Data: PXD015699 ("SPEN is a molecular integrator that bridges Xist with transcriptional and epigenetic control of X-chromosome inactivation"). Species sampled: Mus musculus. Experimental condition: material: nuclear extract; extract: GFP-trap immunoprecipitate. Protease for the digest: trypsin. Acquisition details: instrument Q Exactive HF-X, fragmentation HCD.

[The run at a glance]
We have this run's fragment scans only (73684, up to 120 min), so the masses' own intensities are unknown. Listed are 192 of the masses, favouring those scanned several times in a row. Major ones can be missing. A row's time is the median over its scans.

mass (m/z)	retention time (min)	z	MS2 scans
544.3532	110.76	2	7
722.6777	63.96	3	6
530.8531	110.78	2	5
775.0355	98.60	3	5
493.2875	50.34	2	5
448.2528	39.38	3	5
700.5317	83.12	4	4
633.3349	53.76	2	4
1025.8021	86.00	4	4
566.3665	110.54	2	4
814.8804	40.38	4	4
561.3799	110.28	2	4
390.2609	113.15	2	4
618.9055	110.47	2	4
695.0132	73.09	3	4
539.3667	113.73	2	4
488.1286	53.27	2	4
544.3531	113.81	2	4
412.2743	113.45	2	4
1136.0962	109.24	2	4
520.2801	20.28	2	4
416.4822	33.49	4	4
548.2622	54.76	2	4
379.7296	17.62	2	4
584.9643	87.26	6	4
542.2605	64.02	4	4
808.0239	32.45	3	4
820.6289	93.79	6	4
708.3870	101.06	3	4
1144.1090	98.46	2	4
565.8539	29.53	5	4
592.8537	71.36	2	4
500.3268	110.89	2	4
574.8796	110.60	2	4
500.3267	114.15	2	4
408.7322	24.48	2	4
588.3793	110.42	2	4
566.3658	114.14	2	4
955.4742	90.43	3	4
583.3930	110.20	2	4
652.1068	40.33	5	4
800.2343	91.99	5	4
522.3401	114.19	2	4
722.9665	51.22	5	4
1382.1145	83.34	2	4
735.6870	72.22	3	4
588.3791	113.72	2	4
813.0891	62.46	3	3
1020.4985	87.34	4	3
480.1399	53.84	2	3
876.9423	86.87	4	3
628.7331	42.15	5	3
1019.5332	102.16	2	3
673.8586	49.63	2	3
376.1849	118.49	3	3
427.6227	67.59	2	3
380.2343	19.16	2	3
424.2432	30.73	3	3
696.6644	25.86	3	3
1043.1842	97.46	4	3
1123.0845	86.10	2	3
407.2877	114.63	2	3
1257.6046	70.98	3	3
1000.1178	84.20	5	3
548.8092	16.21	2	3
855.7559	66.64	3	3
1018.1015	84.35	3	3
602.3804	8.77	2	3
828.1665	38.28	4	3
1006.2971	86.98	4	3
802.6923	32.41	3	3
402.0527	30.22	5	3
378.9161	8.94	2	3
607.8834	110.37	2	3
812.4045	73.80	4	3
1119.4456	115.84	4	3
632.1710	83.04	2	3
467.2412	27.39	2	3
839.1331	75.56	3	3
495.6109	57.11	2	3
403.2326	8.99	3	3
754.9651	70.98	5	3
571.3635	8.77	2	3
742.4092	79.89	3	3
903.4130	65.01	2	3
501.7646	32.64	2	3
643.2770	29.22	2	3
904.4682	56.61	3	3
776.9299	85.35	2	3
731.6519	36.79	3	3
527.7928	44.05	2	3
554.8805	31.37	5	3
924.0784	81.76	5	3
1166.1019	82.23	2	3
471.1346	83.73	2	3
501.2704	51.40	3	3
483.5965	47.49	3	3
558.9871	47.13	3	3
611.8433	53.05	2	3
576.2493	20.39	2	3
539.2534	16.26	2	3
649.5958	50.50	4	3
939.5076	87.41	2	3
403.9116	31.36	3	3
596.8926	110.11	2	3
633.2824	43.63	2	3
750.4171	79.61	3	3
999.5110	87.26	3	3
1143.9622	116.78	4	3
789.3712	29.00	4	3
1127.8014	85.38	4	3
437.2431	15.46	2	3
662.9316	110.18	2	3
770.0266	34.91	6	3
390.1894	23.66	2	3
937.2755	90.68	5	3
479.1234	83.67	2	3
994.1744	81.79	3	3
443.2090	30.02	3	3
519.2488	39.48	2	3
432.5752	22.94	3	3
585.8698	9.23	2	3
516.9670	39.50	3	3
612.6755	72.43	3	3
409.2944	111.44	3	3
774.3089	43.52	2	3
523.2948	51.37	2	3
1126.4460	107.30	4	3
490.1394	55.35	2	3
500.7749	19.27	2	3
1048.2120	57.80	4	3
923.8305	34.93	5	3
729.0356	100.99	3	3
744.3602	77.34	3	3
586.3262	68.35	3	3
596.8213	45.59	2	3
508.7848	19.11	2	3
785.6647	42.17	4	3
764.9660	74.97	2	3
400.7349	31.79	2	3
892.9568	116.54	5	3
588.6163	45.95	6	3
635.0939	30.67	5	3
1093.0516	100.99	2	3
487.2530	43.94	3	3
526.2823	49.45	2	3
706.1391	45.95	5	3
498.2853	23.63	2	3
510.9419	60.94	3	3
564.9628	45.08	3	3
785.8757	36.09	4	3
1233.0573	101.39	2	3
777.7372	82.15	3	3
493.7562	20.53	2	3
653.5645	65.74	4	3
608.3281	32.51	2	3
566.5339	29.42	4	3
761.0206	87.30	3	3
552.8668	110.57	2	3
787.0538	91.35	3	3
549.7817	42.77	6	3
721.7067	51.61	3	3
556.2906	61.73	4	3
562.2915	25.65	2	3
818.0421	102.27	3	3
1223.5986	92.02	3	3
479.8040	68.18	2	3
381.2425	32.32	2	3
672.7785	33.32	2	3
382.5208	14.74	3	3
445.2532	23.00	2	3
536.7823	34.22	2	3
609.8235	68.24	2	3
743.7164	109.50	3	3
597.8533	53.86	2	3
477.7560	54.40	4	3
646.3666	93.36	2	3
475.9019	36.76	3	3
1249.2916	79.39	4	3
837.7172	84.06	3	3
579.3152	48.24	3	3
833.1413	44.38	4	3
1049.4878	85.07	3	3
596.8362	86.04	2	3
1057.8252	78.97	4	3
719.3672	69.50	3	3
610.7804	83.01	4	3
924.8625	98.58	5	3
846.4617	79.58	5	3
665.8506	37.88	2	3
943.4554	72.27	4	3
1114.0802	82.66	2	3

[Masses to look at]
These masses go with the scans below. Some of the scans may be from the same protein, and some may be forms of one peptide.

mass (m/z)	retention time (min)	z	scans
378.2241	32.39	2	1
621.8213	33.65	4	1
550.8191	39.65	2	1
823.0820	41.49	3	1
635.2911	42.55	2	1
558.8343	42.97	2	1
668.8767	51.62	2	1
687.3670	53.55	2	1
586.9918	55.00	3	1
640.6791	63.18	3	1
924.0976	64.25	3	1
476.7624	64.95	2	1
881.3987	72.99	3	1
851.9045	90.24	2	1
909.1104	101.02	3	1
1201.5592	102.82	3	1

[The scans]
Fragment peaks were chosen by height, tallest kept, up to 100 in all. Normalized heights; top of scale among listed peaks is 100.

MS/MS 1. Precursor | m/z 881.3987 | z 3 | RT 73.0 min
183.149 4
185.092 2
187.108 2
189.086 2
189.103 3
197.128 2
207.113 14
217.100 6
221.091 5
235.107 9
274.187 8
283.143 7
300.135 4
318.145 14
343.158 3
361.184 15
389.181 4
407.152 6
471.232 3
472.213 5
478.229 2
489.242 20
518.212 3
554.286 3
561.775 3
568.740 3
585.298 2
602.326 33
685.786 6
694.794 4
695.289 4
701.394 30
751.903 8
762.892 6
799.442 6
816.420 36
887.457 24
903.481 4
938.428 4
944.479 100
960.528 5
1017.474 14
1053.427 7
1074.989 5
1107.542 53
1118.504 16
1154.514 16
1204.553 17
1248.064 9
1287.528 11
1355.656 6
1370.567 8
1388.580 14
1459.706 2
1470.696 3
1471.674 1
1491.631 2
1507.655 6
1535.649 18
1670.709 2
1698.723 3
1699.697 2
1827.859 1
Peak assignments: 189.086 [int. ST], 207.113 [a2], 217.100 [b2-H2O], 221.091 [int. YG], 235.107 [b2], 318.145 [b3-H2O], 361.184 [y3], 389.181 [b4-H2O], 471.232 [y4-H2O], 472.213 [y4-NH3], 489.242 [y4], 585.298 [y5-NH3], 602.326 [y5], 685.786 [b12-H2O++], 694.794 [b12++], 701.394 [y6], 816.420 [y7], 887.457 [y8], 944.479 [y9], 1017.474 [y17++], 1074.989 [y18++], 1107.542 [y10], 1118.504 [y19++], 1204.553 [y21++], 1248.064 [y22++], 1287.528 [b11], 1355.656 [y12], 1370.567 [b12-H2O], 1388.580 [b12], 1470.696 [y13], 1507.655 [a13], 1535.649 [b13], 1670.709 [a14], 1698.723 [b14]
Possible peptides:
1) FSTASDMRFEDTFYGADVIQGER - secure, 99%

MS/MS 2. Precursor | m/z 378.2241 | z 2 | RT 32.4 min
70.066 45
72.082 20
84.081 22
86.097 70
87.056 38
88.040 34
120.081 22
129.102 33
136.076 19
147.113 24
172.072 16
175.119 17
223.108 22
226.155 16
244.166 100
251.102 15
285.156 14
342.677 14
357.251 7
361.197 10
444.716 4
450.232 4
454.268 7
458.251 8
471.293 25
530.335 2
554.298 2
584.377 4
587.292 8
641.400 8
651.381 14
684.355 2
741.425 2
Peak assignments: 70.066 [Imm-P], 84.081 [Imm-K-NH3], 86.097 [Imm-L/I], 87.056 [a1], 129.102 [y1-H2O], 147.113 [y1], 172.072 [b2], 226.155 [y2-H2O], 244.166 [y2], 285.156 [b3], 357.251 [y3], 454.268 [y4-NH3], 471.293 [y4], 584.377 [y5], 641.400 [y6]
Possible peptides:
1) NGLNIPK - secure, 99%

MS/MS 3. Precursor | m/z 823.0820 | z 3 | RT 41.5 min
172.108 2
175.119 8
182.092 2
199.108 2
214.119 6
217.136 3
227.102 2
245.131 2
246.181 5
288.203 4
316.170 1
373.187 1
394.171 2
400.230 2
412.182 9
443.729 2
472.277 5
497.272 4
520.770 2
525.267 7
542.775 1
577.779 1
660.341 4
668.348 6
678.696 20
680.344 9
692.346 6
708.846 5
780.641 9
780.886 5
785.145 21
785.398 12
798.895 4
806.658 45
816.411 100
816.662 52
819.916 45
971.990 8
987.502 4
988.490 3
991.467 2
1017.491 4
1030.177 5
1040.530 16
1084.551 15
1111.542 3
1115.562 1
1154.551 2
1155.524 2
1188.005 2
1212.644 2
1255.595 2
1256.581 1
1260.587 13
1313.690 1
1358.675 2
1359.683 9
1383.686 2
Peak assignments: 246.181 [y2], 394.171 [b4-H2O], 412.182 [b4], 443.729 [y8++], 472.277 [y4], 497.272 [a5], 525.267 [b5], 542.775 [y10++], 577.779 [b10++], 692.346 [b12++], 971.990 [y17++], 987.502 [y9], 1017.491 [b9], 1084.551 [y10], 1111.542 [b20++], 1154.551 [b10], 1212.644 [y11], 1255.595 [b11], 1313.690 [y12], 1383.686 [b12]
Possible peptides:
1) [-17.0265]-QGKDIYTIDHTKPTPESTPEVK - probable, 90%

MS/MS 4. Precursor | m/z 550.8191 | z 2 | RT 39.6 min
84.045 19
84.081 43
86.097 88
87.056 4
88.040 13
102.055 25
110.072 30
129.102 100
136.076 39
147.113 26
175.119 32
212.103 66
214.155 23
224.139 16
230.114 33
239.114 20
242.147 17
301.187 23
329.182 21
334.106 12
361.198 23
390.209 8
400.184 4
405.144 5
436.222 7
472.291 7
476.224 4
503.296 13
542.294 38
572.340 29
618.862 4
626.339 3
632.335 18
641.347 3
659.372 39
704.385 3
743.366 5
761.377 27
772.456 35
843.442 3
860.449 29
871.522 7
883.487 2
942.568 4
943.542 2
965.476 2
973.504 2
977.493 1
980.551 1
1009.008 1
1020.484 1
Peak assignments: 84.045 [Imm-Q-NH3], 84.081 [Imm-K-NH3], 86.097 [Imm-L/I], 129.102 [y1-H2O], 147.113 [y1], 212.103 [b3-H2O], 230.114 [b3], 301.187 [a4], 329.182 [b4], 400.184 [int. SPSQ], 572.340 [y5], 659.372 [y6], 772.456 [y7], 871.522 [y8], 942.568 [y9]
Possible peptides:
1) ASAVISPSQLK - secure, 99%
Probable second peptide in the scan: QLVEELQSR/2 at m/z 551.30, with 175.119 [y1], 390.209 [y3], 503.296 [y4], 632.335 [y5], 761.377 [y6], 860.449 [y7]

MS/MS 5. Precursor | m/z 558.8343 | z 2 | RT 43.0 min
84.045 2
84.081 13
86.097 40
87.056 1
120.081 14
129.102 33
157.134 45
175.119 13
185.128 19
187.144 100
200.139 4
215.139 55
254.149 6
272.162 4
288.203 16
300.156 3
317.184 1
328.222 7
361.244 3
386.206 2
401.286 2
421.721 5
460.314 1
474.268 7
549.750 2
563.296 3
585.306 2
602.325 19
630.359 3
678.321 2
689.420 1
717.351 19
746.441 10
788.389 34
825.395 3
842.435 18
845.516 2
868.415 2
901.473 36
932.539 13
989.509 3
Peak assignments: 84.045 [Imm-Q-NH3], 84.081 [Imm-K-NH3], 86.097 [Imm-L/I], 129.102 [y1-H2O], 157.134 [a2], 185.128 [b2], 254.149 [b3-H2O], 272.162 [b3], 361.244 [y3], 386.206 [int. VGQT], 460.314 [y4], 689.420 [y6], 746.441 [y7], 845.516 [y8], 932.539 [y9]
Possible peptides:
1) AISVGQTVITK - secure, 99%
Probable second peptide in the scan: KFPDNDLLR/2 at m/z 559.30, with 175.119 [y1], 288.203 [y2], 401.286 [y3], 630.359 [y5], 842.435 [y7], 989.509 [y8]

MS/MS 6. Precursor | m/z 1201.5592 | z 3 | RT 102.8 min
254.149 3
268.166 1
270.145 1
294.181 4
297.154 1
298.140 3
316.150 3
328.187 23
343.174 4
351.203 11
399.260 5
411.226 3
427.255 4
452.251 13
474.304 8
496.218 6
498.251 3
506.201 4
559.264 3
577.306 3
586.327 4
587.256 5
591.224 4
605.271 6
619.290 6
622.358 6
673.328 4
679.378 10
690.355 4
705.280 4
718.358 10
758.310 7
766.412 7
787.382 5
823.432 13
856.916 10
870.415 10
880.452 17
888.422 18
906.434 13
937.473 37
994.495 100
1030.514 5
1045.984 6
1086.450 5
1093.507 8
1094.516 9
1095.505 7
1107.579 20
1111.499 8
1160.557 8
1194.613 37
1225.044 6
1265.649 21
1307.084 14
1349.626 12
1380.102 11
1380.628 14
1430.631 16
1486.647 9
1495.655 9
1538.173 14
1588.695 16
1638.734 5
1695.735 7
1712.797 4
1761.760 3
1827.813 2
Peak assignments: 328.187 [b3], 399.260 [a4], 427.255 [b4], 474.304 [y4], 718.358 [y6], 856.916 [y15++], 1160.557 [y10-H2O], 1225.044 [y21++], 1380.102 [y23++], 1430.631 [y24++], 1538.173 [y26++], 1588.695 [y27++], 1638.734 [y14-NH3], 1695.735 [y29++], 1712.797 [y15], 1827.813 [y16]
Possible peptides:
1) VIDVTSQTFYEVMFDDGSFSRDTFPEDIVSR - probable, 90%

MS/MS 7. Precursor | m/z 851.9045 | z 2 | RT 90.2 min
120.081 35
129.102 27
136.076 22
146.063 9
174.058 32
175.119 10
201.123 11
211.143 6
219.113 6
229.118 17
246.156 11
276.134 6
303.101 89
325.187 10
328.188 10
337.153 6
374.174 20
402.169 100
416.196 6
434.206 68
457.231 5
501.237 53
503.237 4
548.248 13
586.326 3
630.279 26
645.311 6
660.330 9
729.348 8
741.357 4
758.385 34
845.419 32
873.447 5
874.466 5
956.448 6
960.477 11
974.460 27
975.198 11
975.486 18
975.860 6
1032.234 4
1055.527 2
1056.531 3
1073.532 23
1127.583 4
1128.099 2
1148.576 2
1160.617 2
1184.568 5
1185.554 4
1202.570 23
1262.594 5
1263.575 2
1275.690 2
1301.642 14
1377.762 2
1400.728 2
Peak assignments: 129.102 [y1-H2O], 146.063 [a1], 174.058 [b1], 201.123 [int. EV-CO], 211.143 [int. PL], 229.118 [int. EV], 303.101 [b2], 325.187 [int. PLN], 328.188 [int. EVV], 337.153 [y3], 374.174 [a3], 402.169 [b3], 416.196 [y4-H2O], 434.206 [y4], 457.231 [int. EVVE], 501.237 [b4], 548.248 [y5], 630.279 [b5], 729.348 [b6], 741.357 [y7-NH3], 758.385 [y7], 845.419 [y8], 956.448 [y9-H2O], 974.460 [y9], 1055.527 [y10-H2O], 1056.531 [y10-H2O isotope], 1073.532 [y10], 1184.568 [y11-H2O], 1185.554 [y11-NH3], 1202.570 [y11], 1301.642 [y12]
Possible peptides:
1) [+42.0106]-MEVVEVESPLNPSCK - secure, 99%
Probable second peptide in the scan: AAFAHFPELYDFALSNVAEVDAR/3 at m/z 851.75, with 175.119 [y1], 246.156 [y2], 645.311 [b6], 660.330 [y6], 873.447 [y8], 960.477 [y9]

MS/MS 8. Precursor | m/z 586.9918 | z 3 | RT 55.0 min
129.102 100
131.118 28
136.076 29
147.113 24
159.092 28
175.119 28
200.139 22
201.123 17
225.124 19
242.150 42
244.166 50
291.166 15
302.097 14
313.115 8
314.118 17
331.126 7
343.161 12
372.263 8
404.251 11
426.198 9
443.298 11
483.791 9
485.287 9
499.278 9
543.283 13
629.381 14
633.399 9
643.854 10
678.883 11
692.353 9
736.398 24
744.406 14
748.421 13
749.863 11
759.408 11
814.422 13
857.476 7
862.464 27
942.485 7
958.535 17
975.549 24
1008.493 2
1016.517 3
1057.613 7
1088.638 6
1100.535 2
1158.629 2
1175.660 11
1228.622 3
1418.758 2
Peak assignments: 129.102 [y1-H2O], 147.113 [y1], 225.124 [b2-NH3], 242.150 [b2], 291.166 [y3], 313.115 [int. DQS-H2O], 331.126 [int. DQS], 343.161 [int. QVD], 404.251 [y4], 633.399 [y6], 643.854 [y12-NH3++], 748.421 [y7], 759.408 [y14++], 862.464 [y8], 958.535 [y9-NH3], 975.549 [y9], 1088.638 [y10], 1158.629 [y11-NH3], 1175.660 [y11], 1418.758 [y13]
Possible peptides:
1) IQVDQSLLNDTKLSGK - secure, 99%
Probable second peptide in the scan: EAMEDGEIDGNKVTLDWAKPK/4 at m/z 587.29, with 244.166 [y2], 372.263 [y3], 443.298 [y4], 629.381 [y5], 744.406 [y6], 1057.613 [y9]

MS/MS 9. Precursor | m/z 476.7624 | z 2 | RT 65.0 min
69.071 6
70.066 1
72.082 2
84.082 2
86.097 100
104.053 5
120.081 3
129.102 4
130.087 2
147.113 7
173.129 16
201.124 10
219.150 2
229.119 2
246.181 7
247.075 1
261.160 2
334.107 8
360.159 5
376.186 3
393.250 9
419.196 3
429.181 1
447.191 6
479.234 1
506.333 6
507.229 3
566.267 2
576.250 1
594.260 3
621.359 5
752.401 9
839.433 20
Peak assignments: 72.082 [Imm-V], 84.082 [Imm-K-NH3], 86.097 [Imm-L/I], 104.053 [Imm-M], 120.081 [Imm-F], 129.102 [y1-H2O], 130.087 [y1-NH3], 147.113 [y1], 173.129 [a2], 201.124 [b2], 229.119 [int. DI], 246.181 [y2], 247.075 [int. MD], 261.160 [int. IF], 334.107 [int. SMD], 360.159 [int. MDI], 376.186 [int. DIF], 393.250 [y3], 419.196 [a4], 429.181 [b4-H2O], 447.191 [b4], 506.333 [y4], 507.229 [int. MDIF], 621.359 [y5], 752.401 [y6], 839.433 [y7]
Possible peptides:
1) ISMDIFVK - secure, 99%

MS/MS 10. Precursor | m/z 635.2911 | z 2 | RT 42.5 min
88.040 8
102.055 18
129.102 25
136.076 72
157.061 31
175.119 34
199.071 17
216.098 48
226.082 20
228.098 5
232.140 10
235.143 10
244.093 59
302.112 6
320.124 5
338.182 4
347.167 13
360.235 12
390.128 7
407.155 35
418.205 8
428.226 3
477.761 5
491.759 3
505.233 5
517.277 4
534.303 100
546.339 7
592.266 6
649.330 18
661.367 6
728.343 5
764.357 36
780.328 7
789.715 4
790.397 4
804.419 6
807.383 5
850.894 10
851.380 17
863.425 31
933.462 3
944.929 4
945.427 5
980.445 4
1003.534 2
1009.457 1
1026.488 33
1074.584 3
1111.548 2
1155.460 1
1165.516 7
Peak assignments: 88.040 [Imm-D], 102.055 [Imm-E], 136.076 [Imm-Y], 175.119 [y1], 216.098 [a2], 226.082 [b2-H2O], 244.093 [b2], 338.182 [y2], 390.128 [b3-NH3], 407.155 [b3], 505.233 [y8-NH3++], 517.277 [y4-NH3], 534.303 [y4], 649.330 [y5], 764.357 [y6], 863.425 [y7], 1009.457 [y8-NH3], 1026.488 [y8]
Possible peptides:
1) NEYVDDPVYR - secure, 99%

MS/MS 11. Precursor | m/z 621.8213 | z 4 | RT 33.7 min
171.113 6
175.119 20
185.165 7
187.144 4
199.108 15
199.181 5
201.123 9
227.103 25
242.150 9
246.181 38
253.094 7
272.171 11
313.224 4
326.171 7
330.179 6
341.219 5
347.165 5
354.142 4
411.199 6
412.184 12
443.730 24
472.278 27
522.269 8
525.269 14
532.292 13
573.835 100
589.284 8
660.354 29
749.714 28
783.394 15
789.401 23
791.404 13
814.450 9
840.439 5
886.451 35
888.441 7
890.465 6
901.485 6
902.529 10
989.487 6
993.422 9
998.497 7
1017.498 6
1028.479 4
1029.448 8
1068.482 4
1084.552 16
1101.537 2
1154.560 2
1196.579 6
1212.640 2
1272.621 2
Against scan 3, this peptide measures about 17.03 Da heavier. The peaks in common include that scan's y2, y4, y8++, y10 and y11. Moved by the same mass: scan 3's b11 to 1272.621.
Peak assignments: 171.113 [int. PT-CO], 199.108 [int. PT], 227.103 [int. PE], 246.181 [y2], 253.094 [int. DH], 326.171 [int. PEV], 354.142 [int. DHT], 411.199 [b4-H2O], 412.184 [b4-NH3], 443.730 [y8++], 472.278 [y4], 525.269 [b5-NH3], 660.354 [y6], 783.394 [y14++], 789.401 [y7], 791.404 [b14-NH3++], 886.451 [y8], 890.465 [y16++], 901.485 [b8-H2O], 1017.498 [b9-NH3], 1084.552 [y10], 1212.640 [y11], 1272.621 [b11]
Possible peptides:
1) QGKDIYTIDHTKPTPESTPEVK - probable, 90%

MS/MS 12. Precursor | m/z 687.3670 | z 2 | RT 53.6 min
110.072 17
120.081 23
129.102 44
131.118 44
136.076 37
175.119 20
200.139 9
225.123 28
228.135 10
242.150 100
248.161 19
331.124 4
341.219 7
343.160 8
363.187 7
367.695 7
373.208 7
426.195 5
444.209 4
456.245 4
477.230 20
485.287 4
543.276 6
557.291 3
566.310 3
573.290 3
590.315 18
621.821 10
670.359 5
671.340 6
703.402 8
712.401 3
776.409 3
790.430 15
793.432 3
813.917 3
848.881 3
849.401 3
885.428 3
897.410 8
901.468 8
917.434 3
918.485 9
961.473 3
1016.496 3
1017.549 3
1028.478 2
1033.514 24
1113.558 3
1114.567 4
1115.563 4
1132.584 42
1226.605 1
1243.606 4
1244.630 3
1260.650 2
Relative to scan 8, this peptide measures about 385.23 Da lighter. Shared peaks include that scan's b2. Shifted by that mass: scan 8's y6 to 248.161 (y2 here), y7 to 363.187 (y3 here), y8 to 477.230 (y4 here), y9 to 590.315 (y5 here), y10 to 703.402 (y6 here).
Peak assignments: 129.102 [y1-H2O], 200.139 [int. QV-CO], 225.123 [b2-NH3], 228.135 [int. QV], 242.150 [b2], 248.161 [y2], 331.124 [int. DQS], 341.219 [b3], 343.160 [int. QVD], 363.187 [y3], 444.209 [int. DQSL], 456.245 [b4], 477.230 [y4], 573.290 [y5-NH3], 590.315 [y5], 621.821 [y11-H2O++], 671.340 [b6], 703.402 [y6], 790.430 [y7], 901.468 [y8-NH3], 918.485 [y8], 1016.496 [y9-NH3], 1033.514 [y9], 1114.567 [y10-H2O], 1115.563 [y10-NH3], 1132.584 [y10], 1243.606 [y11-NH3], 1260.650 [y11]
Possible peptides:
1) IQVDQSLLNDTK - secure, 99%

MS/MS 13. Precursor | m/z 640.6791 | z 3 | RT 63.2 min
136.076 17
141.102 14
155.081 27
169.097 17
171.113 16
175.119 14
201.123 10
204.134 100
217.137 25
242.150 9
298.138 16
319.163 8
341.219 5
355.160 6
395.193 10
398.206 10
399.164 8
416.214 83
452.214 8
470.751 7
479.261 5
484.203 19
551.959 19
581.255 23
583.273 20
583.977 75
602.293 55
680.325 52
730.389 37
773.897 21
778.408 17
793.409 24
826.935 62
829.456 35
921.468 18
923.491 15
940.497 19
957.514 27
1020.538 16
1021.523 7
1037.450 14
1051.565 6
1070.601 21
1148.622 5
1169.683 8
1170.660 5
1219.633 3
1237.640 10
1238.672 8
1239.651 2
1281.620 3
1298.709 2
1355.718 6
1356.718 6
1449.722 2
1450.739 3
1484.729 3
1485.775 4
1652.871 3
Peak assignments: 141.102 [int. PA-CO], 155.081 [int. GP], 169.097 [int. PA], 171.113 [b2], 204.134 [y2], 242.150 [int. IQ], 298.138 [int. PAE], 319.163 [y3], 341.219 [int. VIQ], 355.160 [int. PAEG], 395.193 [int. PPAE], 398.206 [y4-H2O], 399.164 [int. WPD], 416.214 [y4], 452.214 [int. PPAEG], 470.751 [y8-NH3++], 479.261 [y8++], 484.203 [int. PAEGE], 581.255 [int. PPAEGE], 583.273 [int. PAEGEV], 583.977 [y16+++], 602.293 [y5], 730.389 [y6], 778.408 [y14++], 826.935 [y15++], 829.456 [y7], 940.497 [y8-NH3], 957.514 [y8], 1070.601 [y9], 1298.709 [y11], 1652.871 [y15]
Possible peptides:
1) LGPPAEGEVIQVKWPDGK - secure, 99%

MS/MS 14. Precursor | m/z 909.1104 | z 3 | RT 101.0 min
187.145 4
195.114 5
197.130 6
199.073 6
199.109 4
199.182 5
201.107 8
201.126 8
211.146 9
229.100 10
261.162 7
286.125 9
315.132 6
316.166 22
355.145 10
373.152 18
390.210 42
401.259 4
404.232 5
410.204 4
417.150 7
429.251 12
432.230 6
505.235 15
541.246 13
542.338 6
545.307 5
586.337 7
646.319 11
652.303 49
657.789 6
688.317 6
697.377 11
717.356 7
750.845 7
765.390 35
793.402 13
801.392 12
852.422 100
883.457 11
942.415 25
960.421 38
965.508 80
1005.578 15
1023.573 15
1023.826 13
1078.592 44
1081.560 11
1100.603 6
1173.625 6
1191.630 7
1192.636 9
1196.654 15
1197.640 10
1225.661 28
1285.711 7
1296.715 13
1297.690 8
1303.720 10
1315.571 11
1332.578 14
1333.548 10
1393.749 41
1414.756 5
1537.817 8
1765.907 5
Peak assignments: 197.130 [int. VP], 201.107 [int. PM-CO], 201.126 [int. LS], 229.100 [int. PM], 261.162 [int. FL], 286.125 [int. PMG], 315.132 [b3], 316.166 [y3-NH3], 373.152 [int. PMGS], 390.210 [y4], 429.251 [int. PAFL], 505.235 [y5], 541.246 [int. PMGSPA], 542.338 [int. PAFLL], 652.303 [y6], 657.789 [b13-H2O++], 697.377 [y13++], 750.845 [b15++], 765.390 [y7], 852.422 [y8], 883.457 [y17++], 942.415 [b9-H2O], 960.421 [b9], 965.508 [y9], 1078.592 [y10], 1225.661 [y11], 1296.715 [y12], 1315.571 [b13-NH3], 1332.578 [b13], 1393.749 [y13], 1537.817 [y15], 1765.907 [y17]
Possible peptides:
1) QDASEKDSVPMGSPAFLLSLFDGGTR - secure, 99%

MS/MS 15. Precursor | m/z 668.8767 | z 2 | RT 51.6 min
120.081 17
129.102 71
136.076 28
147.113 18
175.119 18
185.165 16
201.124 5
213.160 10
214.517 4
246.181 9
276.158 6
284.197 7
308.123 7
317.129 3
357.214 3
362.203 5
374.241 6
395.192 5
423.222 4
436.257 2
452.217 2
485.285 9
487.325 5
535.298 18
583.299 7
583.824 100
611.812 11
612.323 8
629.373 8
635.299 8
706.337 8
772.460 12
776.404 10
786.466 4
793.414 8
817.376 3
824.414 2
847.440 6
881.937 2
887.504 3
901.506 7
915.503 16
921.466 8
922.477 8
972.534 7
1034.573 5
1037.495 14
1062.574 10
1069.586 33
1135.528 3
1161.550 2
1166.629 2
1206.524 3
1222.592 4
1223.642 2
Against scan 13, this peptide measures about 583.28 Da lighter. Moved by the same mass: scan 13's y6 to 147.113 (y1 here), y7 to 246.181 (y2 here), y8 to 374.241 (y3 here), y9 to 487.325 (y4 here), y15 to 1069.586 (y10 here).
Peak assignments: 129.102 [y1-H2O], 147.113 [y1], 246.181 [y2], 357.214 [y3-NH3], 374.241 [y3], 395.192 [int. PPAE], 436.257 [b5], 452.217 [int. PPAEG], 487.325 [y4], 535.298 [y10++], 583.824 [y11++], 772.460 [y7], 901.506 [y8], 972.534 [y9], 1069.586 [y10], 1166.629 [y11]
Possible peptides:
1) LGPPAEGEVIQVK - secure, 99%

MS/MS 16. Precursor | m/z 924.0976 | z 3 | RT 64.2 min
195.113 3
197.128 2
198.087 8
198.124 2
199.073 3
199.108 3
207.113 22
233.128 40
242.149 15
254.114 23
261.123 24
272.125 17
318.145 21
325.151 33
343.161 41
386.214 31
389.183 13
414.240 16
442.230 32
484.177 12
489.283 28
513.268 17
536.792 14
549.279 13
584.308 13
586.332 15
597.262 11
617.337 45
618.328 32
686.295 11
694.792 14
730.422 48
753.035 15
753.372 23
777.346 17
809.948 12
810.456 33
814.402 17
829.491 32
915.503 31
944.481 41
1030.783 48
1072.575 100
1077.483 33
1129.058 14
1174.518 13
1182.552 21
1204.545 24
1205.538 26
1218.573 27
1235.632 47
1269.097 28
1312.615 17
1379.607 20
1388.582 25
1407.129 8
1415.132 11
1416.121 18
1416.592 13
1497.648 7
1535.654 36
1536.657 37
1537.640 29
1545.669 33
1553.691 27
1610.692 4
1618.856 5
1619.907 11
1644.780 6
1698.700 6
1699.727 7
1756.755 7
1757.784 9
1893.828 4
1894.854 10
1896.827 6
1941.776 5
Against scan 1, the neutral mass is about 128.10 Da heavier. Shared peaks include scan 1's b12, b12++, b13 and b14. Moved by the same mass: that scan's y3 to 489.283 (y4 here), y4 to 617.337 (y5 here), y5 to 730.422 (y6 here), y6 to 829.491 (y7 here), y9 to 1072.575 (y10 here).
Peak assignments: 207.113 [a2], 318.145 [b3-H2O], 343.161 [int. GADV], 389.183 [b4-H2O], 414.240 [y3-H2O], 489.283 [y4], 536.792 [y10++], 617.337 [y5], 618.328 [y11++], 694.792 [b12++], 730.422 [y6], 829.491 [y7], 1072.575 [y10], 1077.483 [b19++], 1182.552 [y20++], 1235.632 [y11], 1388.582 [b12], 1535.654 [b13], 1536.657 [b13 isotope], 1698.700 [b14], 1941.776 [b17]
Possible peptides:
1) FSTASDMRFEDTFYGADVIQGERK - probable, 90%

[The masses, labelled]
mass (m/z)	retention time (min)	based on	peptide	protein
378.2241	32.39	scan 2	NGLNIPK	Kdm4c
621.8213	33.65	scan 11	QGKDIYTIDHTKPTPESTPEVK	Kdm4c
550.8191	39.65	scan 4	ASAVISPSQLK	Kdm4c
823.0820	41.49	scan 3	[-17.0265]-QGKDIYTIDHTKPTPESTPEVK	Kdm4c
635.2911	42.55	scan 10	NEYVDDPVYR	Kdm4c
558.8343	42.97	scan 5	AISVGQTVITK	Kdm4c
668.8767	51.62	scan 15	LGPPAEGEVIQVK	Kdm4c
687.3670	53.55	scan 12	IQVDQSLLNDTK	Kdm4c
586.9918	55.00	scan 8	IQVDQSLLNDTKLSGK	Kdm4c
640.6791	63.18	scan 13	LGPPAEGEVIQVKWPDGK	Kdm4c
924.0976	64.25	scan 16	FSTASDMRFEDTFYGADVIQGERK	Kdm4c
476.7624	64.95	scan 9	ISMDIFVK	Kdm4c
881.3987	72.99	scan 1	FSTASDMRFEDTFYGADVIQGER	Kdm4c
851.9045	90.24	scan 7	[+42.0106]-MEVVEVESPLNPSCK	Kdm4c
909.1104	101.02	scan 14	QDASEKDSVPMGSPAFLLSLFDGGTR	Brd8
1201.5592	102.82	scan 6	VIDVTSQTFYEVMFDDGSFSRDTFPEDIVSR	Kdm4c

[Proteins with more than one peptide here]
- Scans 1, 2, 3, 4, 5, 6, 7, 8, 9, 10, 11, 12, 13, 15 and 16: 14 peptides of Lysine-specific demethylase 4C (Kdm4c, Q8VCD7). These scans cover residues 1-15, 317-324, 336-357, 437-452, 470-480, 551-557, 876-886, 897-927, 932-949, 996-1019 and 1030-1039 of its 1054 residues.